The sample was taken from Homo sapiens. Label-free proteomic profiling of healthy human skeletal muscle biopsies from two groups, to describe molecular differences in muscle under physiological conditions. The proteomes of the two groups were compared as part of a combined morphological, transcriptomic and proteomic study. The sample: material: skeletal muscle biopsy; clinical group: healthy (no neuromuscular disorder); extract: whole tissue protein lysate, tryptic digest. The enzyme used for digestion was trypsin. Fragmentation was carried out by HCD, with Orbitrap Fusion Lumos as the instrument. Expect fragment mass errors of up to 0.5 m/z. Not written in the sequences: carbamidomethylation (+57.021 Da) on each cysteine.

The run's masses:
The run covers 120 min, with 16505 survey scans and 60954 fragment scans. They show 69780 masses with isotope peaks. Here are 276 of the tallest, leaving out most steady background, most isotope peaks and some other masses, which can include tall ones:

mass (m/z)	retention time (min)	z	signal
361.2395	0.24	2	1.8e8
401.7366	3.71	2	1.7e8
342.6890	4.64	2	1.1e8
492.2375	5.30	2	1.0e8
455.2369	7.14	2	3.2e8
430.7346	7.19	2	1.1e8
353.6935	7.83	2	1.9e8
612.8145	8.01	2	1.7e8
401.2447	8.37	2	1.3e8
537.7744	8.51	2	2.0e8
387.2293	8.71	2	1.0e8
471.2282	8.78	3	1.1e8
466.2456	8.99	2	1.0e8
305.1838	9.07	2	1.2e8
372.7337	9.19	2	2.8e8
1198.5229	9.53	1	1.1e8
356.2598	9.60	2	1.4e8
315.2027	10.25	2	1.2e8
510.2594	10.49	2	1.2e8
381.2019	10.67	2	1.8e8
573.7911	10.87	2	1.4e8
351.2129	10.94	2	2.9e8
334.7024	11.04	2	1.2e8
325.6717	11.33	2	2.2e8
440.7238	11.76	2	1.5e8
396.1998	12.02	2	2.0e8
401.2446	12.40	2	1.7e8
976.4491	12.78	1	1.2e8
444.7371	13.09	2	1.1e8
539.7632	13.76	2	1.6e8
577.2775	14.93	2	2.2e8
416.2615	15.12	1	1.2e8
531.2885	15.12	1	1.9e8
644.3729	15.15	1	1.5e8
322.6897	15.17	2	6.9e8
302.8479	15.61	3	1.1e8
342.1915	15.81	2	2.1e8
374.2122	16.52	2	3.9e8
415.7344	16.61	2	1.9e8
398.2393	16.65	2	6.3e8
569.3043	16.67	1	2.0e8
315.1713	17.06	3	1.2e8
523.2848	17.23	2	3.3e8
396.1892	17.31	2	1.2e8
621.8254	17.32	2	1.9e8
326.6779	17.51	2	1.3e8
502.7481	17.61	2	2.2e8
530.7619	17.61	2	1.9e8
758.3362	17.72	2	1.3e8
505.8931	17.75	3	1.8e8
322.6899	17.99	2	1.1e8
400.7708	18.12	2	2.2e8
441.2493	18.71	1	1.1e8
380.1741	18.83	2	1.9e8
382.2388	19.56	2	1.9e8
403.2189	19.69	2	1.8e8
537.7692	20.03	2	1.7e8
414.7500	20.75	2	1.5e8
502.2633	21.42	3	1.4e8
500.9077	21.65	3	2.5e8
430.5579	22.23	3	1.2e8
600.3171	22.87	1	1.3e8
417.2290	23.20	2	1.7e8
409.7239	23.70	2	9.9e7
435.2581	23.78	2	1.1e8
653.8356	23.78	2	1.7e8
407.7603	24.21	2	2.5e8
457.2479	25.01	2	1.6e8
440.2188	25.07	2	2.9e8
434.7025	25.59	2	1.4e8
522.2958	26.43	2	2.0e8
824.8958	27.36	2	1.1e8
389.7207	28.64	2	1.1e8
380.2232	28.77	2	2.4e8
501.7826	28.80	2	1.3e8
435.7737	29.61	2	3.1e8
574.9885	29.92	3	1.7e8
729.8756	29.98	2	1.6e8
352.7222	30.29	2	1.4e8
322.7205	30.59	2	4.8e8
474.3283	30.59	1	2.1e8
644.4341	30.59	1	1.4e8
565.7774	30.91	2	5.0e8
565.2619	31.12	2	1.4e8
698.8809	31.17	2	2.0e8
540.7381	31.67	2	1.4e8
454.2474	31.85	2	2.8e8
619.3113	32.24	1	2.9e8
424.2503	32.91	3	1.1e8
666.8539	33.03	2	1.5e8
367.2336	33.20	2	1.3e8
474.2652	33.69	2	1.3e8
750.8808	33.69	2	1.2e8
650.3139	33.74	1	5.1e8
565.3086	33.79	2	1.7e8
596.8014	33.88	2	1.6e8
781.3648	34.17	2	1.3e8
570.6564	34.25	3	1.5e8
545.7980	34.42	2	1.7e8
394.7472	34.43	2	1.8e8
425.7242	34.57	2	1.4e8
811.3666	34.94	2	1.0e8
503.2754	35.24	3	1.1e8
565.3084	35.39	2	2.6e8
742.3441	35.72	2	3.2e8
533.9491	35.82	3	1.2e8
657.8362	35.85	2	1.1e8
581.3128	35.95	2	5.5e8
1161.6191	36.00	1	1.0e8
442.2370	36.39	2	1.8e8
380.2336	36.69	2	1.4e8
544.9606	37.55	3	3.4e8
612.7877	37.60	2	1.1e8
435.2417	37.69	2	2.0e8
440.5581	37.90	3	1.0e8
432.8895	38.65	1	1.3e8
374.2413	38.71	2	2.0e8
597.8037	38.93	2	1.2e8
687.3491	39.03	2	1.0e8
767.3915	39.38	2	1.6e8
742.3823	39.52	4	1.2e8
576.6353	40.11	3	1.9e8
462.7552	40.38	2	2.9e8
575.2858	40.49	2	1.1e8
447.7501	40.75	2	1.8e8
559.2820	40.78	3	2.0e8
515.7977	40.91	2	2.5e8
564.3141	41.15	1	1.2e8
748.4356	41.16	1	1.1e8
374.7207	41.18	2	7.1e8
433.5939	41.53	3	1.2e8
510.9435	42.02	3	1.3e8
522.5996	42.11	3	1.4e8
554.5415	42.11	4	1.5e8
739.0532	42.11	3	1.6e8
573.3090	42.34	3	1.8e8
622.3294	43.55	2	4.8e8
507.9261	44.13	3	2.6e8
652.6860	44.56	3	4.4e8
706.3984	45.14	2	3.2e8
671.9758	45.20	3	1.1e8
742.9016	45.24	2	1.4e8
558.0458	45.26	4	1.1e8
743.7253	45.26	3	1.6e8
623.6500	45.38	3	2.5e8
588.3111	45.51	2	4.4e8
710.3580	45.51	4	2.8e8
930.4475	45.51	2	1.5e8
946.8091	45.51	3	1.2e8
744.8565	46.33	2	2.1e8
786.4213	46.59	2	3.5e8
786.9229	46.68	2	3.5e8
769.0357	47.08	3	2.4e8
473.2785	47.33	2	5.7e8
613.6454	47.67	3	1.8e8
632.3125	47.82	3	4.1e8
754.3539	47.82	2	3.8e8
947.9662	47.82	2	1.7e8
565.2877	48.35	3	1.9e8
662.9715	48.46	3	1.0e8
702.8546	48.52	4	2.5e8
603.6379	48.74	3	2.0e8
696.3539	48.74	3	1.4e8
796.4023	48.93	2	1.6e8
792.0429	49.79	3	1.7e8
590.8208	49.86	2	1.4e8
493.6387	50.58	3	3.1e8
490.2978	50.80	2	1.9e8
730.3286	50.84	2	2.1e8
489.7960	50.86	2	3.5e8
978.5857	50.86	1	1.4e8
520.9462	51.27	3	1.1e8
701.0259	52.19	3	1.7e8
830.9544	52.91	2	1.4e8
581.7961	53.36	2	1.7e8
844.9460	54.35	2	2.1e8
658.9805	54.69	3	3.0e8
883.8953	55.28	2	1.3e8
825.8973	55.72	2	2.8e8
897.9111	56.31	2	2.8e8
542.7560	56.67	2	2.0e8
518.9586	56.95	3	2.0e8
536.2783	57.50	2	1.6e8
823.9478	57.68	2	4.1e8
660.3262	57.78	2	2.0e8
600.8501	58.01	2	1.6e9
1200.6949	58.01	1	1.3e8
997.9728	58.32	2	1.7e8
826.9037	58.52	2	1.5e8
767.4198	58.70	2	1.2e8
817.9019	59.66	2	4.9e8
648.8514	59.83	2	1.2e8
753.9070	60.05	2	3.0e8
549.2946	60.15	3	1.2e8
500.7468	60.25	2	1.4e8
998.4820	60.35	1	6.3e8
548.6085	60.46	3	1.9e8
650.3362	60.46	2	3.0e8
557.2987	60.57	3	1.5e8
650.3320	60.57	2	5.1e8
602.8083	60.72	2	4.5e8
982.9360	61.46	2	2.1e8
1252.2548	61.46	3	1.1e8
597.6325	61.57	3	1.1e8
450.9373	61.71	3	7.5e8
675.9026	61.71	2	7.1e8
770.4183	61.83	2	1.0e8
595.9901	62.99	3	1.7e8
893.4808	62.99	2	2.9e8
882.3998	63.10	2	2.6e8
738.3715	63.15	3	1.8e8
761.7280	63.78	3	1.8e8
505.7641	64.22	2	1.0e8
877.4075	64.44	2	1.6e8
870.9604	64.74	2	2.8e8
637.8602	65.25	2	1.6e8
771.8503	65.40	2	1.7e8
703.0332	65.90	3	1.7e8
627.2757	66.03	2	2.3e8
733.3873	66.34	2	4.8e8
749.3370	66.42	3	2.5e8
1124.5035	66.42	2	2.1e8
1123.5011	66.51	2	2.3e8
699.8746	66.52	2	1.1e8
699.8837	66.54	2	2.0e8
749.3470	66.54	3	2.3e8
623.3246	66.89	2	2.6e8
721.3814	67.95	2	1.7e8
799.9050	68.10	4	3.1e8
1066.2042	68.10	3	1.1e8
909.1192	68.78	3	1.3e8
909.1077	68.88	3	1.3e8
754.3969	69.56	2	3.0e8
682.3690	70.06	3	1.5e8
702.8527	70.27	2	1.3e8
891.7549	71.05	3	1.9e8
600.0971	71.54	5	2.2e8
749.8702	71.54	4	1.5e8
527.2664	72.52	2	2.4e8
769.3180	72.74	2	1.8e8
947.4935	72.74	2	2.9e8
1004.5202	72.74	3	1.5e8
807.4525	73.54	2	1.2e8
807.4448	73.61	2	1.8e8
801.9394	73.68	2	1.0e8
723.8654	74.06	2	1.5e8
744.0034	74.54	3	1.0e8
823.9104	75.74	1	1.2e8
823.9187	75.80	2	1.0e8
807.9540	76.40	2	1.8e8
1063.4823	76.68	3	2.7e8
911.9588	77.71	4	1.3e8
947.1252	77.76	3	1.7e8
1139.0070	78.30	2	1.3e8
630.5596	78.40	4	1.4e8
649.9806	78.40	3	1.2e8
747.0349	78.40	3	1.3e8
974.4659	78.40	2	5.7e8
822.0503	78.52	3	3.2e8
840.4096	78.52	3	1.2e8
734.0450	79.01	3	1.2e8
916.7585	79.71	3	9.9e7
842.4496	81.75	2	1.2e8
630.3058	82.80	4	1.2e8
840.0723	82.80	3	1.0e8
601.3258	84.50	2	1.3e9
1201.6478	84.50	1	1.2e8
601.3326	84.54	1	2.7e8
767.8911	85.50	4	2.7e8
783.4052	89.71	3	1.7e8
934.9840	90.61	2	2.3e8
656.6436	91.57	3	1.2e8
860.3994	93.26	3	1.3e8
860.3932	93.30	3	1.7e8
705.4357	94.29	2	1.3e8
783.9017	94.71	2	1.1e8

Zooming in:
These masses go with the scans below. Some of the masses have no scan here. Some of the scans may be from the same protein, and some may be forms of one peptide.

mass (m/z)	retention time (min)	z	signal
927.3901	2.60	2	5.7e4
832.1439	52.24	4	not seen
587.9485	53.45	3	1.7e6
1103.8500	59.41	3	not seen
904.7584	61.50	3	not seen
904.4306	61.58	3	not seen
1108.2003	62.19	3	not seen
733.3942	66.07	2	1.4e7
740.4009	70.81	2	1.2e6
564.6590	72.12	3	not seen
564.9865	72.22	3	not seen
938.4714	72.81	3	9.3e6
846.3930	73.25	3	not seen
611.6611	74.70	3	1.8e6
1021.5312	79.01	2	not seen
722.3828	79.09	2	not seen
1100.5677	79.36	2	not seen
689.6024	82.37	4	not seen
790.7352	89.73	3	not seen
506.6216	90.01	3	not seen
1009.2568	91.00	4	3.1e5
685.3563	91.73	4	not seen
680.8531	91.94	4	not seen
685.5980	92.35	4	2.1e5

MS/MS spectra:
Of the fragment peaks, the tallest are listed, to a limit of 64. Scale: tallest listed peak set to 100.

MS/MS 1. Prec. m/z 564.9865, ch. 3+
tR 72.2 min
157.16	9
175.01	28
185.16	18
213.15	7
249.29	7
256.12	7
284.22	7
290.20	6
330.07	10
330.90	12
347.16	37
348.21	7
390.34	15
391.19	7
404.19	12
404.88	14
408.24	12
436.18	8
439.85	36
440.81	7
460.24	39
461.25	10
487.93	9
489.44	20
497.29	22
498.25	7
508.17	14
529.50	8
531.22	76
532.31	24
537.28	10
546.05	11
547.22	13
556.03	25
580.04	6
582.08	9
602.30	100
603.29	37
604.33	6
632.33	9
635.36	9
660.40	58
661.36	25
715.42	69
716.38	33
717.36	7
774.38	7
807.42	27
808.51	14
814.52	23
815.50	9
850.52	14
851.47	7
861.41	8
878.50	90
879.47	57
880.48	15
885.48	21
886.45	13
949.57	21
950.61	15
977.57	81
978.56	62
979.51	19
Labelled peaks: 157.16 (y1-18) | 175.01 (y1) | 185.16 (b3^2+) | 249.29 (b4^2+) | 256.12 (b2) | 290.20 (y2) | 330.90 (b5^2+) | 347.16 (y3) | 404.19 (b6^2+) | 408.24 (y8^2+) | 439.85 (b7^2+) | 460.24 (y4) | 461.25 (y4 M+1) | 489.44 (b8^2+) | 497.29 (b4) | 498.25 (b4 M+1) | 531.22 (y5) | 532.31 (y5 M+1) | 546.05 (b9^2+) | 602.30 (y6) | 603.29 (y6 M+1) | 632.33 (a5) | 660.40 (b5) | 661.36 (b5 M+1) | 715.42 (y7) | 716.38 (y7 M+1) | 807.42 (b6) | 808.51 (b6 M+1) | 814.52 (y8) | 815.50 (y8 M+1) | 861.41 (b7-17) | 878.50 (b7) | 879.47 (b7 M+1) | 885.48 (y9) | 886.45 (y9 M+1) | 977.57 (b8) | 978.56 (b8 M+1)
Proposed peptides:
  RVIQYFAVIAAIGDR isolated at M+1: 0.45
  RVIQ[+0.9840]YFAVIAAIGDR: 0.10
Either deamidation, or the instrument picked a heavier isotope.

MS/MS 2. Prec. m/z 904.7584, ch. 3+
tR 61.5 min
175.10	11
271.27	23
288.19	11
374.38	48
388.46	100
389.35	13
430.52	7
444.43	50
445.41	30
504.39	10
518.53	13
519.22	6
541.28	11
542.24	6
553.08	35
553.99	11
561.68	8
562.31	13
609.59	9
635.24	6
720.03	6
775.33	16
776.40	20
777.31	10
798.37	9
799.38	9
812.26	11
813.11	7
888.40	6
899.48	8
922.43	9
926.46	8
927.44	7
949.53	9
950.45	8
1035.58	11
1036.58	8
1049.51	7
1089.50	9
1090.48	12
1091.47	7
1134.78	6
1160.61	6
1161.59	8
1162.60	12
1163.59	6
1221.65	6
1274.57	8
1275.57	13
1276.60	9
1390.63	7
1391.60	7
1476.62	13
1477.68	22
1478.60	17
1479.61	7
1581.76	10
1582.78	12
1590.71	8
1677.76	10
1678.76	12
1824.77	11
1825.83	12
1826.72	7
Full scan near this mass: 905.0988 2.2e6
Labelled peaks: 175.10 (y1) | 271.27 (b5^2+) | 388.46 (b7^2+) | 444.43 (b8^2+ or b4) | 504.39 (y4) | 518.53 (b9^2+) | 541.28 (b5) | 553.08 (b10-18^2+) | 561.68 (b10^2+) | 609.59 (b11-18^2+) | 635.24 (y5) | 775.33 (b7) | 776.40 (b14^2+) | 798.37 (y6) | 812.26 (b15^2+) | 888.40 (b8) | 1035.58 (b9) | 1036.58 (b9 M+1) | 1090.48 (y8) | 1091.47 (y8 M+1) | 1275.57 (y10) | 1276.60 (y10 M+1) | 1390.63 (y11) | 1391.60 (y11 M+1) | 1477.68 (y12) | 1478.60 (y12 M+1) | 1590.71 (y13) | 1677.76 (y14) | 1678.76 (y14 M+1) | 1824.77 (y15) | 1825.83 (y15 M+1)
Proposed peptides:
  RSEAPPHIFSISDNAYQ[+0.9840]YMLTDR: 0.55
  RSEAPPHIFSISDN[+0.9840]AYQYMLTDR: 0.35
Too few site-determining ions to place the modification firmly.

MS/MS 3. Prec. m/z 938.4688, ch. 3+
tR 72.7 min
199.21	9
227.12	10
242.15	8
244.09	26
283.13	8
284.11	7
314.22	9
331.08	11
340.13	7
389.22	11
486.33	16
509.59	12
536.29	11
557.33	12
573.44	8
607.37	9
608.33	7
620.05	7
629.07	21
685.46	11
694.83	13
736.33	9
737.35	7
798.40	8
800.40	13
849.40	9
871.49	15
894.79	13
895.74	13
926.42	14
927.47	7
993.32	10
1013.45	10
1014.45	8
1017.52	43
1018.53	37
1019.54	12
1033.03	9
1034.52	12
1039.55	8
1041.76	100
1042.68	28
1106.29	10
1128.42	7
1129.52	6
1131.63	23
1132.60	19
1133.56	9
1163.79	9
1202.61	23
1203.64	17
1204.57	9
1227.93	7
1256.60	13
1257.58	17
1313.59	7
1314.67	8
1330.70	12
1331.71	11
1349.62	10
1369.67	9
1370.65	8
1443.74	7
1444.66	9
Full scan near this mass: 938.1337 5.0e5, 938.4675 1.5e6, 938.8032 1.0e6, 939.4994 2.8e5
Labelled peaks: 227.12 (b2-17) | 244.09 (b2) | 314.22 (y3-18) | 331.08 (b3) | 389.22 (y4) | 536.29 (y5) | 607.37 (y6) | 629.07 (b12^2+) | 685.46 (b13^2+) | 736.33 (y7) | 849.40 (y8) | 1013.45 (b10) | 1014.45 (b10 M+1) | 1017.52 (y10) | 1039.55 (b20^2+) | 1128.42 (b11) | 1132.60 (y11) | 1133.56 (y11 M+1) | 1203.64 (y12) | 1204.57 (y12 M+1) | 1256.60 (b12) | 1313.59 (y13-18) | 1314.67 (y13-17) | 1349.62 (y26^2+) | 1369.67 (b13) | 1370.65 (b13 M+1) | 1444.66 (y14)
Proposed peptides:
  DQSPGKGTLEDQIIQAN[+0.9840]PALEAFGNAK: 0.65
  DQSPGKGTLEDQIIQ[+0.9840]ANPALEAFGNAK: 0.20
  DQSPGKGTLEDQ[+0.9840]IIQANPALEAFGNAK: 0.10
Too few site-determining ions to place the modification firmly.

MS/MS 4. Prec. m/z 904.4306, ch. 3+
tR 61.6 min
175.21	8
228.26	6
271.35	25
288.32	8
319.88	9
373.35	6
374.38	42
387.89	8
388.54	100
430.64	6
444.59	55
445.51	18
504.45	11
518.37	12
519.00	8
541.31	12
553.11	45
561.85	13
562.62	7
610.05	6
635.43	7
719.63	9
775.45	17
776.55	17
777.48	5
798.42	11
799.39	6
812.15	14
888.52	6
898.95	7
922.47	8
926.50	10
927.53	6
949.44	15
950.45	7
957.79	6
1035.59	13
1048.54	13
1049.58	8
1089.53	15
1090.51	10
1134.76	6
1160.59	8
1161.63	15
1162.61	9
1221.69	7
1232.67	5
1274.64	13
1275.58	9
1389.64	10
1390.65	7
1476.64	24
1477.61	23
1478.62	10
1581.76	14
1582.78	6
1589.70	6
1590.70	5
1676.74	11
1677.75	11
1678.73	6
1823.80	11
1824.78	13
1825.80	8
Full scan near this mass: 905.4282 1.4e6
Labelled peaks: 175.21 (y1) | 271.35 (b5^2+) | 319.88 (b6^2+) | 388.54 (b7^2+) | 444.59 (b8^2+) | 504.45 (y4) | 518.37 (b9^2+) | 541.31 (b5) | 553.11 (b10-18^2+) | 561.85 (b10^2+) | 635.43 (y5) | 719.63 (b13^2+) | 775.45 (b7) | 776.55 (b14^2+) | 798.42 (y6) | 799.39 (y6 M+1) | 812.15 (b15^2+) | 888.52 (b8) | 926.50 (y7) | 927.53 (y7 M+1) | 957.79 (b17^2+) | 1035.59 (b9) | 1089.53 (y8) | 1090.51 (y8 M+1) | 1134.76 (y19^2+) | 1160.59 (y9) | 1274.64 (y10) | 1275.58 (y10 M+1) | 1389.64 (y11) | 1390.65 (y11 M+1) | 1476.64 (y12) | 1477.61 (y12 M+1) | 1589.70 (y13) | 1590.70 (y13 M+1) | 1676.74 (y14) | 1677.75 (y14 M+1) | 1823.80 (y15) | 1824.78 (y15 M+1)
Proposed peptides:
  RSEAPPHIFSISDNAYQYMLTDR: 0.99

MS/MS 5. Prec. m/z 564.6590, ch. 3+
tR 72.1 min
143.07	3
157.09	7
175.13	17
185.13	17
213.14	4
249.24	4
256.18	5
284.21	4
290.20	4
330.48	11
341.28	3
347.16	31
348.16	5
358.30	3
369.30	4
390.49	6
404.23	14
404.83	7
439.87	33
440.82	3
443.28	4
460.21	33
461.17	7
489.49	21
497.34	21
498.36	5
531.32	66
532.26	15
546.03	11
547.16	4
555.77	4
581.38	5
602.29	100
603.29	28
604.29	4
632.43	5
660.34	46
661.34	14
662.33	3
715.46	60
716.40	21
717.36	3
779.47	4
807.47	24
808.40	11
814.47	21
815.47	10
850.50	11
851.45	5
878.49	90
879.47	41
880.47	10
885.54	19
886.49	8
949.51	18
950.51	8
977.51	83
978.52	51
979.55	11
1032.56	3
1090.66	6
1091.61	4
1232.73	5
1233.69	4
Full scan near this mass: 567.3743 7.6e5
Labelled peaks: 157.09 (y1-18) | 175.13 (y1) | 185.13 (b3^2+) | 249.24 (b4^2+) | 256.18 (b2) | 290.20 (y2) | 341.28 (a3) | 347.16 (y3) | 358.30 (y7^2+) | 369.30 (b3) | 404.23 (b6^2+) | 439.87 (b7^2+) | 460.21 (y4) | 461.17 (y4 M+1) | 489.49 (b8^2+) | 497.34 (b4) | 498.36 (b4 M+1) | 531.32 (y5) | 532.26 (y5 M+1) | 546.03 (b9^2+) | 581.38 (b10^2+) | 602.29 (y6) | 603.29 (y6 M+1) | 632.43 (a5) | 660.34 (b5) | 661.34 (b5 M+1) | 715.46 (y7) | 716.40 (y7 M+1) | 779.47 (a6) | 807.47 (b6) | 808.40 (b6 M+1) | 814.47 (y8) | 815.47 (y8 M+1) | 850.50 (a7) | 878.49 (b7) | 879.47 (b7 M+1) | 885.54 (y9) | 886.49 (y9 M+1) | 977.51 (b8) | 978.52 (b8 M+1) | 1032.56 (y10) | 1090.66 (b9) | 1091.61 (b9 M+1) | 1232.73 (b11) | 1233.69 (b11 M+1)
Proposed peptides:
  RVIQYFAVIAAIGDR: 0.99

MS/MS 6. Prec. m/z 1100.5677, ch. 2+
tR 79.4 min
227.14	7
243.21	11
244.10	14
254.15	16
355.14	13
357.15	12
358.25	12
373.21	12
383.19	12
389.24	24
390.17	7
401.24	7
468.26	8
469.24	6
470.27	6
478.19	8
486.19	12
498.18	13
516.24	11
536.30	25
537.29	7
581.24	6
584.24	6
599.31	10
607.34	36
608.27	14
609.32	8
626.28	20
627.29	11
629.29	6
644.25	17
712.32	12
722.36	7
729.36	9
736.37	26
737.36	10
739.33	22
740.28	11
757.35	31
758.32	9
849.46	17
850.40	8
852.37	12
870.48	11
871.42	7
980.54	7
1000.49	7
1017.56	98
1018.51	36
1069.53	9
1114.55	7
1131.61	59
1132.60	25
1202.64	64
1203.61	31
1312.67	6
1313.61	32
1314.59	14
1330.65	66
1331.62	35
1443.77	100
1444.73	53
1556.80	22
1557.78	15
Labelled peaks: 244.10 (a3) | 254.15 (b3-18) | 373.21 (a4) | 383.19 (b4-18) | 389.24 (y4) | 390.17 (y4 M+1) | 401.24 (b4) | 498.18 (b5-18) | 516.24 (b5) | 536.30 (y5) | 537.29 (y5 M+1) | 607.34 (y6) | 608.27 (y6 M+1) | 626.28 (b6-18) | 644.25 (b6) | 722.36 (y14^2+) | 729.36 (a7) | 736.37 (y7) | 737.36 (y7 M+1) | 739.33 (b7-18) | 757.35 (b7) | 758.32 (b7 M+1) | 849.46 (y8) | 850.40 (y8 M+1) | 852.37 (b8-18) | 870.48 (b8) | 871.42 (b8 M+1) | 980.54 (b9-18) | 1000.49 (y10-17) | 1017.56 (y10) | 1018.51 (y10 M+1) | 1069.53 (b10) | 1114.55 (y11-17) | 1131.61 (y11) | 1132.60 (y11 M+1) | 1202.64 (y12) | 1203.61 (y12 M+1) | 1312.67 (y13-18) | 1313.61 (y13-17) | 1314.59 (y13-17 M+1) | 1330.65 (y13) | 1331.62 (y13 M+1) | 1443.77 (y14) | 1444.73 (y14 M+1) | 1556.80 (y15) | 1557.78 (y15 M+1)
Proposed peptides:
  GTLEDQIIQANPALEAFGNAK: 0.99

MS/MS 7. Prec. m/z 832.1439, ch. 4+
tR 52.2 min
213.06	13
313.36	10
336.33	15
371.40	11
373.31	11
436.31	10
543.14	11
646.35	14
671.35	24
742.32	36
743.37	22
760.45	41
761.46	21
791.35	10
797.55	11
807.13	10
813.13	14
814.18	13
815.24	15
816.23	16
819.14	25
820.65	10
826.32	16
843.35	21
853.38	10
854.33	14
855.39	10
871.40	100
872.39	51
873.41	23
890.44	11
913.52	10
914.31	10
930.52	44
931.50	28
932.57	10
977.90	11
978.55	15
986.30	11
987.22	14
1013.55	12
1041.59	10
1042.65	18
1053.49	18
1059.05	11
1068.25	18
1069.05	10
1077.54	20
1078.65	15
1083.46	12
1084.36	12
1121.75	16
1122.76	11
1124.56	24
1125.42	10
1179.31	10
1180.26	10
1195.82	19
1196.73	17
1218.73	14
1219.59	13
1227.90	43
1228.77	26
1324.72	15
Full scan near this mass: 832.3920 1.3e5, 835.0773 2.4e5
Labelled peaks: 336.33 (b5^2+) | 373.31 (y3) | 436.31 (b7^2+) | 646.35 (y6) | 671.35 (b5) | 742.32 (b6) | 760.45 (y7) | 761.46 (y7 M+1) | 820.65 (y15^2+) | 843.35 (b15^2+ or a7) | 853.38 (b7-18) | 854.33 (b7-17) | 871.40 (b7) | 872.39 (b7 M+1) | 913.52 (y17^2+ or y9-17) | 930.52 (y9) | 931.50 (y9 M+1) | 1042.65 (y19^2+) | 1059.05 (b19-18^2+) | 1068.25 (b19^2+) | 1077.54 (y10) | 1078.65 (y10 M+1) | 1083.46 (b9) | 1121.75 (y21^2+) | 1124.56 (b20^2+) | 1179.31 (y22^2+) | 1227.90 (y23^2+)
Proposed peptides:
  QREEQAEPDGTEEADKSAYLM[+15.9949]GLNSADLLK isolated at M+1: 0.90

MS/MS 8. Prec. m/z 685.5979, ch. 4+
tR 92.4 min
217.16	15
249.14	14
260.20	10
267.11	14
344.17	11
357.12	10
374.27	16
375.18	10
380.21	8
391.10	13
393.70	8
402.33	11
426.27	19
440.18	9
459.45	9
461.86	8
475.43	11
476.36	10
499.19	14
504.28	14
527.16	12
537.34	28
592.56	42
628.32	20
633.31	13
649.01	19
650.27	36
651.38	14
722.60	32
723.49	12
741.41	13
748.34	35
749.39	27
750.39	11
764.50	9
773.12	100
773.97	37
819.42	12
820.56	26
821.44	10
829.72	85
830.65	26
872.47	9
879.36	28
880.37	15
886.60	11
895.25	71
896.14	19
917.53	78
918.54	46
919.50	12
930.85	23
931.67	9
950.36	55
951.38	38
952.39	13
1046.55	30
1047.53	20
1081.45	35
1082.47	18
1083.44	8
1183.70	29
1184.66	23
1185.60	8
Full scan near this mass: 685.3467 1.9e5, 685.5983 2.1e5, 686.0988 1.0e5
Labelled peaks: 260.20 (y2) | 374.27 (y3) | 391.10 (b3) | 440.18 (b7^2+) | 459.45 (y8^2+) | 504.28 (b4) | 537.34 (y4) | 592.56 (y10^2+) | 633.31 (b5) | 649.01 (y11^2+) | 650.27 (y5) | 651.38 (y5 M+1) | 722.60 (y12^2+) | 748.34 (b6) | 749.39 (y6) | 750.39 (y6 M+1) | 773.12 (y13^2+) | 820.56 (y7) | 821.44 (y7 M+1) | 829.72 (y14^2+) | 879.36 (b7) | 880.37 (b7 M+1) | 895.25 (y15^2+) | 917.53 (y8) | 918.54 (y8 M+1) | 950.36 (b8) | 951.38 (b8 M+1) | 1046.55 (y9) | 1047.53 (y9 M+1) | 1081.45 (b9) | 1082.47 (b9 M+1) | 1183.70 (y10) | 1184.66 (y10 M+1)
Proposed peptides:
  FDKIEDMAMLTFLHEPAVLYNLK isolated at M+1: 0.25

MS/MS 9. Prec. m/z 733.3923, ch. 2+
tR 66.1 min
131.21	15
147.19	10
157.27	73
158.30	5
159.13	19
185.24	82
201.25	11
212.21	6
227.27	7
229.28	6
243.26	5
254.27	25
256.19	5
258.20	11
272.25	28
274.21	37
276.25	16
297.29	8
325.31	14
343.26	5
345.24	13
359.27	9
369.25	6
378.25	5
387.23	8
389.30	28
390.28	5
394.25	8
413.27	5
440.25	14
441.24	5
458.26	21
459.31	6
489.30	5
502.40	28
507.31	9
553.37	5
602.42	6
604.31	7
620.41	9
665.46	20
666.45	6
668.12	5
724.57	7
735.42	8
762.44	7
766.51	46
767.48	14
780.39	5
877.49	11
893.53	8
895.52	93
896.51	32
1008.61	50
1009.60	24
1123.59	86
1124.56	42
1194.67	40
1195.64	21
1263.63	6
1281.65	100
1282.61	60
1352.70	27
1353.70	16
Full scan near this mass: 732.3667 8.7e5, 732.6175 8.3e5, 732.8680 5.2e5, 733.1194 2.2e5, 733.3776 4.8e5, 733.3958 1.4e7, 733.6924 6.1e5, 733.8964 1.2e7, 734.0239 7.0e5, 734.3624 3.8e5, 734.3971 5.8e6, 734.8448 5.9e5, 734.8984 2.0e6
Labelled peaks: 147.19 (y1) | 157.27 (a2) | 185.24 (b2) | 254.27 (b3-18) | 258.20 (y2-18) | 272.25 (b3) | 276.25 (y2) | 325.31 (b4-18) | 343.26 (b4) | 389.30 (y3) | 390.28 (y3 M+1) | 440.25 (b5-18) | 458.26 (b5) | 459.31 (b5 M+1) | 502.40 (y4) | 553.37 (b6-18) | 665.46 (y5) | 666.45 (y5 M+1) | 724.57 (p-18^2+) | 766.51 (y6) | 767.48 (y6 M+1) | 877.49 (y7-18) | 895.52 (y7) | 896.51 (y7 M+1) | 1008.61 (y8) | 1009.60 (y8 M+1) | 1123.59 (y9) | 1124.56 (y9 M+1) | 1194.67 (y10) | 1195.64 (y10 M+1) | 1263.63 (y11-18) | 1281.65 (y11) | 1282.61 (y11 M+1) | 1352.70 (y12) | 1353.70 (y12 M+1)
Proposed peptides:
  LASADIETYLLEK: 0.99

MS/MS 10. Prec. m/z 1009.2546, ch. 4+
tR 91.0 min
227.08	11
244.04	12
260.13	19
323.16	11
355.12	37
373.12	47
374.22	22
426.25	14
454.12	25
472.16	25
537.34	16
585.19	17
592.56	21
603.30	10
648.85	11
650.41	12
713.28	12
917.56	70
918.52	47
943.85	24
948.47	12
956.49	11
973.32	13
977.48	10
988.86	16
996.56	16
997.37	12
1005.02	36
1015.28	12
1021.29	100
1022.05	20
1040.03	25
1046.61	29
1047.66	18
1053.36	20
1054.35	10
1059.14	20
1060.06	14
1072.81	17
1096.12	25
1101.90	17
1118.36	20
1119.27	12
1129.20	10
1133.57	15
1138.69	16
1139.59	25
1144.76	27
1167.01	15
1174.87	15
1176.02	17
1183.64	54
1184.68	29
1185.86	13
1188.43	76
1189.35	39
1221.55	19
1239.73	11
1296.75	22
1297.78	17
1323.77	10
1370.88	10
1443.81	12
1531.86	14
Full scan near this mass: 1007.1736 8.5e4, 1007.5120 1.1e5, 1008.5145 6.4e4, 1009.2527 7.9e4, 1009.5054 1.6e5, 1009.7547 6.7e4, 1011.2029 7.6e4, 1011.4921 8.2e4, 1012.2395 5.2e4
Labelled peaks: 227.08 (b2-18) | 260.13 (y2) | 355.12 (b3-18) | 373.12 (b3) | 374.22 (y3) | 454.12 (b4-18) | 472.16 (b4) | 537.34 (y4) | 585.19 (b5-18) | 592.56 (y10^2+) | 603.30 (b5) | 650.41 (y5) | 713.28 (b6-18) | 917.56 (y8) | 918.52 (y8 M+1) | 956.49 (y24^3+ or b8-17) | 973.32 (b8) | 1046.61 (y9) | 1047.66 (y9 M+1) | 1059.14 (y27^3+) | 1101.90 (y28^3+) | 1118.36 (y19^2+) | 1174.87 (y20^2+) | 1183.64 (y10) | 1184.68 (y10 M+1) | 1188.43 (b20^2+) | 1296.75 (y11) | 1297.78 (y11 M+1) | 1443.81 (y12)
Proposed peptides:
  EDQVMQQNPPKFDKIEDMAMLTFLHEPAVLYNLK isolated at M+1: 0.85

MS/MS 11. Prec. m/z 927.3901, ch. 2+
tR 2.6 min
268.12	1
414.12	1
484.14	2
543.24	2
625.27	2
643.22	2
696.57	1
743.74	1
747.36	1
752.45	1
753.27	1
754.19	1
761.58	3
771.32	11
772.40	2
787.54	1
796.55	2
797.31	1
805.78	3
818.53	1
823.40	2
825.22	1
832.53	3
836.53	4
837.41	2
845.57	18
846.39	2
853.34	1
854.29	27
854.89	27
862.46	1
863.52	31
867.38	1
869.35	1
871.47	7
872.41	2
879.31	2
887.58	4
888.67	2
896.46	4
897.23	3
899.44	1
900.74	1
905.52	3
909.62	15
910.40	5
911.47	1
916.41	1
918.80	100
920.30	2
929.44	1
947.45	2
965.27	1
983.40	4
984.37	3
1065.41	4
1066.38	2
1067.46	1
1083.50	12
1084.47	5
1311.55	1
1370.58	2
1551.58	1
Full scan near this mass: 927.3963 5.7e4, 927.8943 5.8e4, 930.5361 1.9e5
Labelled peaks: none
Proposed peptides: unassigned

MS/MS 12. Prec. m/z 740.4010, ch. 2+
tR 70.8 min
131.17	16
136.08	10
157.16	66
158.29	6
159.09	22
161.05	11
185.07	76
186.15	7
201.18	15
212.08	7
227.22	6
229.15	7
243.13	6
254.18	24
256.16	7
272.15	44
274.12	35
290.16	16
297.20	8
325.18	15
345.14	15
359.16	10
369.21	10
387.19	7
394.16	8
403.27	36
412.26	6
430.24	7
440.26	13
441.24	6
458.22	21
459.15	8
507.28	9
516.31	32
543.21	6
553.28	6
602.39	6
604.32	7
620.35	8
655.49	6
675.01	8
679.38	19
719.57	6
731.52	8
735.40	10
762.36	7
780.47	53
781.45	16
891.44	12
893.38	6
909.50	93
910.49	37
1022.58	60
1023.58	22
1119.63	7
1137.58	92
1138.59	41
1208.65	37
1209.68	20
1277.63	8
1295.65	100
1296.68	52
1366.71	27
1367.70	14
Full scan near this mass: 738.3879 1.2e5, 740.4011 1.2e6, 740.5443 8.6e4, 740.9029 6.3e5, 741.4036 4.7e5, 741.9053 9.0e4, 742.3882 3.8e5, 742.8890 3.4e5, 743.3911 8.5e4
Against scan 9, this peptide measures about 14.02 Da heavier. Recurring here: that scan's b2, b3 and b5. Moved by the same mass: scan 9's y2 to 290.16, y3 to 403.27, y4 to 516.31, y5 to 679.38, y6 to 780.47.
Labelled peaks: 136.08 (imm. Y) | 157.16 (a2) | 185.07 (b2) | 254.18 (b3-18) | 272.15 (b3) | 290.16 (y2) | 325.18 (b4-18) | 403.27 (y3) | 430.24 (a5) | 440.26 (b5-18) | 458.22 (b5) | 459.15 (b5 M+1) | 516.31 (y4) | 543.21 (a6) | 553.28 (b6-18) | 675.01 (y12-18^2+) | 679.38 (y5) | 731.52 (p-18^2+) | 762.36 (y6-18) | 780.47 (y6) | 781.45 (y6 M+1) | 891.44 (y7-18) | 909.50 (y7) | 910.49 (y7 M+1) | 1022.58 (y8) | 1023.58 (y8 M+1) | 1119.63 (y9-18) | 1137.58 (y9) | 1138.59 (y9 M+1) | 1208.65 (y10) | 1209.68 (y10 M+1) | 1277.63 (y11-18) | 1295.65 (y11) | 1296.68 (y11 M+1) | 1366.71 (y12) | 1367.70 (y12 M+1)
Proposed peptides:
  LASADIETYLLE[+14.0157]K: 0.60
  LASADIETYLLEK[+14.0157]: 0.30
Too few site-determining ions to place the modification firmly.

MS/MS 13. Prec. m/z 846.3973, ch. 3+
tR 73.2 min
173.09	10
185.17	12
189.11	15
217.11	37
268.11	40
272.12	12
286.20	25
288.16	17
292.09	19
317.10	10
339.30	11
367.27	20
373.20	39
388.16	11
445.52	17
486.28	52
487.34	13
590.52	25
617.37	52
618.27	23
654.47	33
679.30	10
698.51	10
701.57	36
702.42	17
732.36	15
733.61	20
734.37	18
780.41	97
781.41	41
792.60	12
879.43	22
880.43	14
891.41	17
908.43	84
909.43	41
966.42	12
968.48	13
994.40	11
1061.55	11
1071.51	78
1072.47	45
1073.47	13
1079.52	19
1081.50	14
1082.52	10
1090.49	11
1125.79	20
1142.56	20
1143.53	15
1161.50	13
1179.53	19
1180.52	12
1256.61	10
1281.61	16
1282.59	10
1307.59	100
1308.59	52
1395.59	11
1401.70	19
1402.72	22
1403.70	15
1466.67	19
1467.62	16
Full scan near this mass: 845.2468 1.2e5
Labelled peaks: 189.11 (a2) | 217.11 (b2) | 272.12 (y2) | 288.16 (b3) | 373.20 (y3) | 486.28 (y4) | 487.34 (y4 M+1) | 617.37 (y5) | 618.27 (y5 M+1) | 698.51 (b13^2+) | 732.36 (b7) | 780.41 (y6) | 781.41 (y6 M+1) | 879.43 (b8 or b16^2+) | 891.41 (y7-17) | 908.43 (y7) | 909.43 (y7 M+1) | 966.42 (b9) | 1061.55 (b10-18) | 1071.51 (y8) | 1072.47 (y8 M+1) | 1079.52 (b10) | 1125.79 (y19^2+) | 1142.56 (y9) | 1143.53 (y9 M+1) | 1161.50 (y20^2+) | 1256.61 (y10) | 1281.61 (b12) | 1282.59 (b12 M+1) | 1395.59 (b13) | 1466.67 (b14) | 1467.62 (b14 M+1)
Proposed peptides:
  SEAPPHIFSISDNAYQYMLTD[-18.0106]R: 0.75
  SEAPPHIFSISDNAYQYMLT[-18.0106]DR: 0.10
Too few site-determining ions to place the modification firmly.

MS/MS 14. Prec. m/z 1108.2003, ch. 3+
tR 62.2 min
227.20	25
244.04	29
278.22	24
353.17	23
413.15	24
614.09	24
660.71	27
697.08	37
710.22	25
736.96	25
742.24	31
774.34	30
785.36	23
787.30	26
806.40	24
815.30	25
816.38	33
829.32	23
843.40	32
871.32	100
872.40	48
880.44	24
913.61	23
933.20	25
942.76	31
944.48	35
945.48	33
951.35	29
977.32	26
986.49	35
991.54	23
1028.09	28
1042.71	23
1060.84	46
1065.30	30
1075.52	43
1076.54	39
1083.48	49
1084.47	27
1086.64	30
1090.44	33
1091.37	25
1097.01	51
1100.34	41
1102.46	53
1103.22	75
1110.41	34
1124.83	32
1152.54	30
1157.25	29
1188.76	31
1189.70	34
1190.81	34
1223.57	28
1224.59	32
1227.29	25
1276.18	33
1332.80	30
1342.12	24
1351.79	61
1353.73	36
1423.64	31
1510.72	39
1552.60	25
Labelled peaks: none
Proposed peptides: unassigned

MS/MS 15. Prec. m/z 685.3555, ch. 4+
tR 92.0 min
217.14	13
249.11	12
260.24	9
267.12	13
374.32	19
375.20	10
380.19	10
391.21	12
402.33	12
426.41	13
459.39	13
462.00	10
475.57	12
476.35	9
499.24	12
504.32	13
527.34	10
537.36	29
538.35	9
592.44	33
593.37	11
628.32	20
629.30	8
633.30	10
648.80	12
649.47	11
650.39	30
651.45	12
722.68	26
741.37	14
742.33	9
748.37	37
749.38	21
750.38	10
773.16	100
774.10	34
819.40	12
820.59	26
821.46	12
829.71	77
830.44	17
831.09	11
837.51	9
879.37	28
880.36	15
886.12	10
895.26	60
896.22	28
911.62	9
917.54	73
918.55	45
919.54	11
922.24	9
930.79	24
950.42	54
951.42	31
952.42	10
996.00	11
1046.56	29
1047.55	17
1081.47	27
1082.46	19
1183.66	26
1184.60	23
Labelled peaks: 260.24 (y2) | 374.32 (y3) | 391.21 (b3) | 459.39 (y8^2+) | 504.32 (b4) | 537.36 (y4) | 538.35 (y4 M+1) | 592.44 (y10^2+) | 633.30 (b5) | 648.80 (y11^2+ or b11^2+) | 650.39 (y5) | 651.45 (y5 M+1) | 722.68 (y12^2+) | 748.37 (b6) | 773.16 (y13^2+) | 829.71 (y14^2+) | 879.37 (b7) | 880.36 (b7 M+1) | 895.26 (y15^2+) | 911.62 (b15^2+) | 917.54 (y8) | 918.55 (y8 M+1) | 930.79 (y16^2+) | 950.42 (b8) | 951.42 (b8 M+1) | 1046.56 (y9) | 1047.55 (y9 M+1) | 1081.47 (b9) | 1082.46 (b9 M+1) | 1183.66 (y10) | 1184.60 (y10 M+1)
Proposed peptides:
  FDKIEDMAMLTFLHEPAVLYNLK: 0.99

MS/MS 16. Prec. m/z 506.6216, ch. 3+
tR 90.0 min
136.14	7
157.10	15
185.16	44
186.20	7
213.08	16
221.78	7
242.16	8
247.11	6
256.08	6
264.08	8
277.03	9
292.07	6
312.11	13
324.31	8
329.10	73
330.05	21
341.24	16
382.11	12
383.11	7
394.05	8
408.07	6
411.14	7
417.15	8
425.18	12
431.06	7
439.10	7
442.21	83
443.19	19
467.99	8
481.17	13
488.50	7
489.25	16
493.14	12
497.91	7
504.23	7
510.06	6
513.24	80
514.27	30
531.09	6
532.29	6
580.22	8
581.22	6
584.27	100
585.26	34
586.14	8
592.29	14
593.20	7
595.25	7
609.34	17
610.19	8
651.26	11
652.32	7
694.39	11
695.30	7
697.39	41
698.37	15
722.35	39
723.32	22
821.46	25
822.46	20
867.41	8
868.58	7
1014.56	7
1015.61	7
Labelled peaks: 136.14 (imm. Y) | 157.10 (y1-18) | 185.16 (a2) | 213.08 (b2) | 221.78 (y4^2+) | 312.11 (y3-17) | 329.10 (y3) | 341.24 (b3) | 411.14 (b7^2+) | 425.18 (y4-17 or y9-18^2+) | 442.21 (y4) | 443.19 (y4 M+1) | 467.99 (b8^2+) | 504.23 (b4) | 513.24 (y5) | 514.27 (y5 M+1) | 584.27 (y6) | 585.26 (y6 M+1) | 595.25 (b11^2+) | 651.26 (b5) | 694.39 (a6) | 697.39 (y7) | 698.37 (y7 M+1) | 722.35 (b6) | 723.32 (b6 M+1) | 821.46 (b7) | 867.41 (y9) | 1014.56 (y10)
Proposed peptides:
  VIQYFAVIAAIGD[-18.0106]R: 0.65

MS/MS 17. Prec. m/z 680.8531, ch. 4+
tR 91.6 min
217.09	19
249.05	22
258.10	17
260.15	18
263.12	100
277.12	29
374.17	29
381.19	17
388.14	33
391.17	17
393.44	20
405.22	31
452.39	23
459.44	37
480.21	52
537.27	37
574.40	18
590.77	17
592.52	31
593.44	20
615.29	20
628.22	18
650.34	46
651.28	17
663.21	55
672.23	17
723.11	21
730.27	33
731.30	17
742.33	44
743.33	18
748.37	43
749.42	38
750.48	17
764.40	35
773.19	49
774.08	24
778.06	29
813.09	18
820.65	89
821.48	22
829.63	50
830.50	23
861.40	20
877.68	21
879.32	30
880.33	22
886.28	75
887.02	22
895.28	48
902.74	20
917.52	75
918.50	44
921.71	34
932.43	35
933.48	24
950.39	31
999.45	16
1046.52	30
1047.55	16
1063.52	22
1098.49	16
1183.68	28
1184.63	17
Labelled peaks: 260.15 (y2) | 263.12 (b2) | 374.17 (y3) | 391.17 (b3) | 459.44 (y8^2+) | 537.27 (y4) | 592.52 (y10^2+) | 615.29 (b5) | 650.34 (y5) | 651.28 (y5 M+1) | 730.27 (b6) | 731.30 (b6 M+1) | 749.42 (y6) | 750.48 (y6 M+1) | 773.19 (y13^2+) | 829.63 (y14^2+) | 861.40 (b7) | 895.28 (y15^2+) | 902.74 (b15^2+) | 917.52 (y8) | 918.50 (y8 M+1) | 932.43 (b8) | 933.48 (b8 M+1) | 1046.52 (y9) | 1047.55 (y9 M+1) | 1063.52 (b9) | 1183.68 (y10) | 1184.63 (y10 M+1)
Proposed peptides:
  FDKIE[-18.0106]DMAMLTFLHEPAVLYNLK: 0.20
  FDKIEDMAMLT[-18.0106]FLHEPAVLYNLK: 0.20
  FDKIED[-18.0106]MAMLTFLHEPAVLYNLK: 0.15
  FD[-18.0106]KIEDMAMLTFLHEPAVLYNLK: 0.10
Too few site-determining ions to place the modification firmly.

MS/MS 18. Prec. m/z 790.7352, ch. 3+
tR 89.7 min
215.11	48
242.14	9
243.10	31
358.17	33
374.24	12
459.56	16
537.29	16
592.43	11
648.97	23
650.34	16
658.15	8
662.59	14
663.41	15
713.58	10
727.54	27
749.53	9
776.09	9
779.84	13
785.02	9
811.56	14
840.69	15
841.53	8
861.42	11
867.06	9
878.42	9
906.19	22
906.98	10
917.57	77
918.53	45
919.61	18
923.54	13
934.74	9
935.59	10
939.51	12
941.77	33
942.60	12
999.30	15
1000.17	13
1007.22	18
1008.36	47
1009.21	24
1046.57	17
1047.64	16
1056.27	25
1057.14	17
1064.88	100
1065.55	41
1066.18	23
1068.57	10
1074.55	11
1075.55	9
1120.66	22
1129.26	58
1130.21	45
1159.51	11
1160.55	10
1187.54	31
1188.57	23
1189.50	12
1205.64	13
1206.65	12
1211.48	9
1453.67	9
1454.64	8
Labelled peaks: none
Proposed peptides: not identified

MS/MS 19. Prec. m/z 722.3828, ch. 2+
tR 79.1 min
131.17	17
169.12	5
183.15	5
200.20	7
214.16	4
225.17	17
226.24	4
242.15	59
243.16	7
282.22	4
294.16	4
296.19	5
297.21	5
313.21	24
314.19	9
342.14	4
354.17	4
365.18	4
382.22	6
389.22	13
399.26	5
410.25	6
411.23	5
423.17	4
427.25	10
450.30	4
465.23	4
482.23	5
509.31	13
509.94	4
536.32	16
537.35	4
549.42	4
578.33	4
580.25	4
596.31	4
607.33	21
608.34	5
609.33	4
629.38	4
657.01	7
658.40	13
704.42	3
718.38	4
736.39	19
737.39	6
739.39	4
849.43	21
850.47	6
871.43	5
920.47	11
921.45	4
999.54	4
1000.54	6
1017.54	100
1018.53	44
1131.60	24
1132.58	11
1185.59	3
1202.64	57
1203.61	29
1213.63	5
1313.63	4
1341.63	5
Against scan 6, this peptide measures about 756.37 Da lighter. Recurring here: scan 6's y4, y5, y6, y7, y8, y10, y11 and y12. Moved by the same mass: that scan's b10 to 313.21 (b3 here).
Labelled peaks: 200.20 (y2-18) | 214.16 (a2) | 225.17 (b2-17) | 242.15 (b2) | 296.19 (b3-17) | 313.21 (b3) | 389.22 (y4) | 399.26 (a4) | 410.25 (b4-17) | 427.25 (b4) | 509.31 (y10^2+) | 536.32 (y5) | 537.35 (y5 M+1) | 578.33 (b6-17) | 607.33 (y6) | 608.34 (y6 M+1) | 718.38 (y7-18) | 736.39 (y7) | 737.39 (y7 M+1) | 849.43 (y8) | 850.47 (y8 M+1) | 920.47 (y9) | 921.45 (y9 M+1) | 999.54 (y10-18) | 1000.54 (y10-17) | 1017.54 (y10) | 1018.53 (y10 M+1) | 1131.60 (y11) | 1132.58 (y11 M+1) | 1185.59 (y12-17) | 1202.64 (y12) | 1203.61 (y12 M+1) | 1313.63 (y13-17)
Proposed peptides:
  IQANPALEAFGNAK: 0.99

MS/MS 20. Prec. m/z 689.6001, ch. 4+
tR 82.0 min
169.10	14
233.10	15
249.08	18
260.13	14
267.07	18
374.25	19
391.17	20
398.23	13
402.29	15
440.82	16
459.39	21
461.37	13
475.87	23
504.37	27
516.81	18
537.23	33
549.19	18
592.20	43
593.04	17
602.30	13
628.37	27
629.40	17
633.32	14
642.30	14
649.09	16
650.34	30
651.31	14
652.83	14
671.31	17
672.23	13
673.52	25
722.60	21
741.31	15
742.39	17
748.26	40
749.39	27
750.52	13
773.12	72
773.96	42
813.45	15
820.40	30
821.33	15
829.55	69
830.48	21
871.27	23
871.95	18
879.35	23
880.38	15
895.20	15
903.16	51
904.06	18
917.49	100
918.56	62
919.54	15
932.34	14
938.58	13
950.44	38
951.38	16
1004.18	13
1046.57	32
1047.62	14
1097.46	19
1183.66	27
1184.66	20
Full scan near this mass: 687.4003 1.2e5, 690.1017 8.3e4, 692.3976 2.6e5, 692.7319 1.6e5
Labelled peaks: 260.13 (y2) | 374.25 (y3) | 391.17 (b3) | 459.39 (y8^2+) | 475.87 (b8^2+) | 504.37 (b4) | 537.23 (y4) | 549.19 (b9^2+) | 592.20 (y10^2+) | 633.32 (b5) | 649.09 (y11^2+) | 650.34 (y5) | 651.31 (y5 M+1) | 722.60 (y12^2+) | 748.26 (b6) | 749.39 (y6) | 750.52 (y6 M+1) | 773.12 (y13^2+) | 820.40 (y7) | 821.33 (y7 M+1) | 829.55 (y14^2+) | 879.35 (b7) | 880.38 (b7 M+1) | 903.16 (y15^2+) | 917.49 (y8) | 918.56 (y8 M+1) | 932.34 (b8-18) | 938.58 (y16^2+) | 950.44 (b8) | 951.38 (b8 M+1) | 1004.18 (y17^2+) | 1046.57 (y9) | 1047.62 (y9 M+1) | 1097.46 (b9) | 1183.66 (y10) | 1184.66 (y10 M+1)
Proposed peptides:
  FDKIEDMAM[+15.9949]LTFLHEPAVLYNLK isolated at M+1: 0.90

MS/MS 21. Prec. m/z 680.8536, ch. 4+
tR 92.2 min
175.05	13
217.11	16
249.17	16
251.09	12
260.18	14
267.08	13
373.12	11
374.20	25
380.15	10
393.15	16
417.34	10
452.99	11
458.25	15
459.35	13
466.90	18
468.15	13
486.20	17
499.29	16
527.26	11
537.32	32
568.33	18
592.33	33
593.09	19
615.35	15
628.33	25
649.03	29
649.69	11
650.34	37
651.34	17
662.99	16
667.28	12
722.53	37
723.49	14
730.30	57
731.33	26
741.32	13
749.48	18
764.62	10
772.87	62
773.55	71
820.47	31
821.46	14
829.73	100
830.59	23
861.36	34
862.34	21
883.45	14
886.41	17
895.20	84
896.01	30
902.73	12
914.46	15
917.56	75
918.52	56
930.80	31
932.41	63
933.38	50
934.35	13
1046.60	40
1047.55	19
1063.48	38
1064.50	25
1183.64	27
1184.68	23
Against scan 15, this peptide measures about 18.01 Da lighter. The peaks in common include scan 15's y9, y10, y10^2+, y12^2+, y13^2+, y14^2+, y15^2+ and y16^2+. Shifted by that mass: scan 15's b3 to 373.12, b4 to 486.20, b5 to 615.35, b6 to 730.30, b7 to 861.36.
Labelled peaks: 217.11 (a2) | 260.18 (y2) | 373.12 (b3) | 374.20 (y3) | 466.90 (b8^2+) | 486.20 (b4) | 537.32 (y4) | 592.33 (y10^2+) | 615.35 (b5) | 649.03 (y11^2+) | 650.34 (y5) | 651.34 (y5 M+1) | 722.53 (y12^2+) | 730.30 (b6) | 731.33 (b6 M+1) | 749.48 (y6) | 772.87 (y13^2+) | 820.47 (y7) | 821.46 (y7 M+1) | 829.73 (y14^2+) | 861.36 (b7) | 862.34 (b7 M+1) | 895.20 (y15^2+) | 902.73 (b15^2+) | 914.46 (b8-18) | 917.56 (y8) | 918.52 (y8 M+1) | 930.80 (y16^2+) | 932.41 (b8) | 1046.60 (y9) | 1047.55 (y9 M+1) | 1063.48 (b9) | 1064.50 (b9 M+1) | 1183.64 (y10) | 1184.68 (y10 M+1)
Proposed peptides:
  FD[-18.0106]KIEDMAMLTFLHEPAVLYNLK: 0.70
  FDKIE[-18.0106]DMAMLTFLHEPAVLYNLK: 0.10
  FDKIED[-18.0106]MAMLTFLHEPAVLYNLK: 0.05
Too few site-determining ions to place the modification firmly.

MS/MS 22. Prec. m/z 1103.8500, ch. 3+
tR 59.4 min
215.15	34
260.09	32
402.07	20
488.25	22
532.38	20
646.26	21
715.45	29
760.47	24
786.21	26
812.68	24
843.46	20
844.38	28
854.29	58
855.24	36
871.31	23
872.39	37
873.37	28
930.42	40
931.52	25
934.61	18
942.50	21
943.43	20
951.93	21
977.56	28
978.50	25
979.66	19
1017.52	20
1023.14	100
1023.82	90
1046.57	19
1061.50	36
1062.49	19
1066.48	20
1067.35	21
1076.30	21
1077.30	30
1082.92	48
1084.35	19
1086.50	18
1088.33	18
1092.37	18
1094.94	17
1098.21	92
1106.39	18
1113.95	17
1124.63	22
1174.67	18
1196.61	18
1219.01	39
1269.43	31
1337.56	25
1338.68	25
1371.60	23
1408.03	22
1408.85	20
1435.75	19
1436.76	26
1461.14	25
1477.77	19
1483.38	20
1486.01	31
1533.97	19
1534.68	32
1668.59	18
Labelled peaks: 260.09 (y2) | 488.25 (y4) | 646.26 (y6) | 760.47 (y7) | 786.21 (b14^2+) | 812.68 (y15^2+) | 854.29 (b7-18) | 855.24 (b7-18 M+1) | 872.39 (b7) | 873.37 (y8) | 930.42 (y9) | 931.52 (y9 M+1) | 942.50 (b17-18^2+) | 1017.52 (b28^3+) | 1061.50 (y10) | 1062.49 (y10 M+1) | 1067.35 (b9-17) | 1084.35 (b9) | 1113.95 (y21^2+) | 1174.67 (y11) | 1219.01 (b22^2+) | 1337.56 (y12) | 1338.68 (y12 M+1) | 1371.60 (b12) | 1477.77 (y14-18) | 1668.59 (b15-18)
Proposed peptides:
  QREEQ[+0.9840]AEPDGTEEADKSAYLMGLNSADLLK: 0.55
  Q[+0.9840]REEQAEPDGTEEADKSAYLMGLNSADLLK: 0.35
Too few site-determining ions to place the modification firmly.

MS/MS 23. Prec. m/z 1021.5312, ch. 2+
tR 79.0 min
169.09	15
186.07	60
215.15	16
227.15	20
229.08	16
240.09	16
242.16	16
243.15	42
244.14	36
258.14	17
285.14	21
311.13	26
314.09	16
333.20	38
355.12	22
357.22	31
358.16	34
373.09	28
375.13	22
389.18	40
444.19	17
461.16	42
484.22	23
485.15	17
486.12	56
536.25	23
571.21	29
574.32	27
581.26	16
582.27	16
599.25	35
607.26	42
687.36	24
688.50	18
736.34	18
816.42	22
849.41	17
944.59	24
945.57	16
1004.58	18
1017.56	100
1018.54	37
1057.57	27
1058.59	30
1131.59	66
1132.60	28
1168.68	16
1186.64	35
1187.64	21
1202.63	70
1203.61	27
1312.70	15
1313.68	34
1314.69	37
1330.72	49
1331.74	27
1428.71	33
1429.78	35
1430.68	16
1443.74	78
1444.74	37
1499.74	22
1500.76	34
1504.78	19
Compared with scan 6, this peptide measures about 158.07 Da lighter. Shared peaks include scan 6's y6, y7, y8, y10, y11, y12, y13 and y14. Shifted by that mass: scan 6's b4 to 243.15 (b2 here), b5 to 358.16 (b3 here), b6 to 486.12 (b4 here), b7 to 599.25 (b5 here).
Labelled peaks: 215.15 (a2) | 243.15 (b2) | 314.09 (y3-18) | 358.16 (b3) | 389.18 (y4) | 461.16 (y9^2+) | 486.12 (b4) | 536.25 (y5) | 571.21 (a5) | 581.26 (b5-18) | 599.25 (b5) | 607.26 (y6) | 736.34 (y7) | 849.41 (y8) | 1017.56 (y10) | 1018.54 (y10 M+1) | 1131.59 (y11) | 1132.60 (y11 M+1) | 1202.63 (y12) | 1203.61 (y12 M+1) | 1312.70 (y13-18) | 1330.72 (y13) | 1331.74 (y13 M+1) | 1443.74 (y14) | 1444.74 (y14 M+1)
Proposed peptides:
  LEDQIIQANPALEAFGNAK: 0.99

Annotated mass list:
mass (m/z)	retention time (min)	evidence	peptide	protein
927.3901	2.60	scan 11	unknown	-
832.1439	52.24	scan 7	QREEQAEPDGTEEADKSAYLM[+15.9949]GLNSADLLK isolated at M+1	MYH7
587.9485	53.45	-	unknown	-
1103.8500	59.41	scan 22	QREEQ[+0.9840]AEPDGTEEADKSAYLMGLNSADLLK (site uncertain)	MYH7
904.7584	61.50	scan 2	RSEAPPHIFSISDNAYQ[+0.9840]YMLTDR (site uncertain)	MYH7 (or a close relative)
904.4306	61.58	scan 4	RSEAPPHIFSISDNAYQYMLTDR	MYH7 (or a close relative)
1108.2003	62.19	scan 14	unknown	-
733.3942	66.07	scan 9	LASADIETYLLEK	MYH7 (or a close relative)
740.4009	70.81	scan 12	LASADIETYLLE[+14.0157]K (site uncertain)	MYH7 (or a close relative)
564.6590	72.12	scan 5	RVIQYFAVIAAIGDR	MYH7
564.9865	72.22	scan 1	RVIQYFAVIAAIGDR isolated at M+1 (only a guess)	MYH7, if the peptide is right
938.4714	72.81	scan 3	DQSPGKGTLEDQIIQAN[+0.9840]PALEAFGNAK (site uncertain)	MYH7
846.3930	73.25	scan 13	SEAPPHIFSISDNAYQYMLTD[-18.0106]R (site uncertain)	MYH7 (or a close relative)
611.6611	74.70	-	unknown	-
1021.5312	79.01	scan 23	LEDQIIQANPALEAFGNAK	MYH7 (or a close relative)
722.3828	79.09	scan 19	IQANPALEAFGNAK	MYH7 (or a close relative)
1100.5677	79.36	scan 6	GTLEDQIIQANPALEAFGNAK	MYH7 (or a close relative)
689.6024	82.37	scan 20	FDKIEDMAM[+15.9949]LTFLHEPAVLYNLK isolated at M+1	MYH7
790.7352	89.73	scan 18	unknown	-
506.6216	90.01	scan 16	VIQYFAVIAAIGD[-18.0106]R (uncertain)	MYH7, if the peptide is right
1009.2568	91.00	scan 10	EDQVMQQNPPKFDKIEDMAMLTFLHEPAVLYNLK isolated at M+1	MYH7
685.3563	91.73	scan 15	FDKIEDMAMLTFLHEPAVLYNLK	MYH7
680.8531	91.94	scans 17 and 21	FD[-18.0106]KIEDMAMLTFLHEPAVLYNLK (site uncertain)	MYH7
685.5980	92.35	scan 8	FDKIEDMAMLTFLHEPAVLYNLK isolated at M+1 (only a guess)	MYH7, if the peptide is right

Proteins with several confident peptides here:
- Scans 2, 3, 4, 5, 6, 7, 9, 10, 12, 13, 15, 19, 20, 21, 22 and 23: 11 peptides of Myosin-7 (MYH7, P12883). These scans cover residues 73-106, 147-169, 190-204, 208-234, 258-270 and 368-397 of its 1935 residues. 6 of the peptides could also come from a close relative. Scans 1, 8, 16 and 17 may belong here too.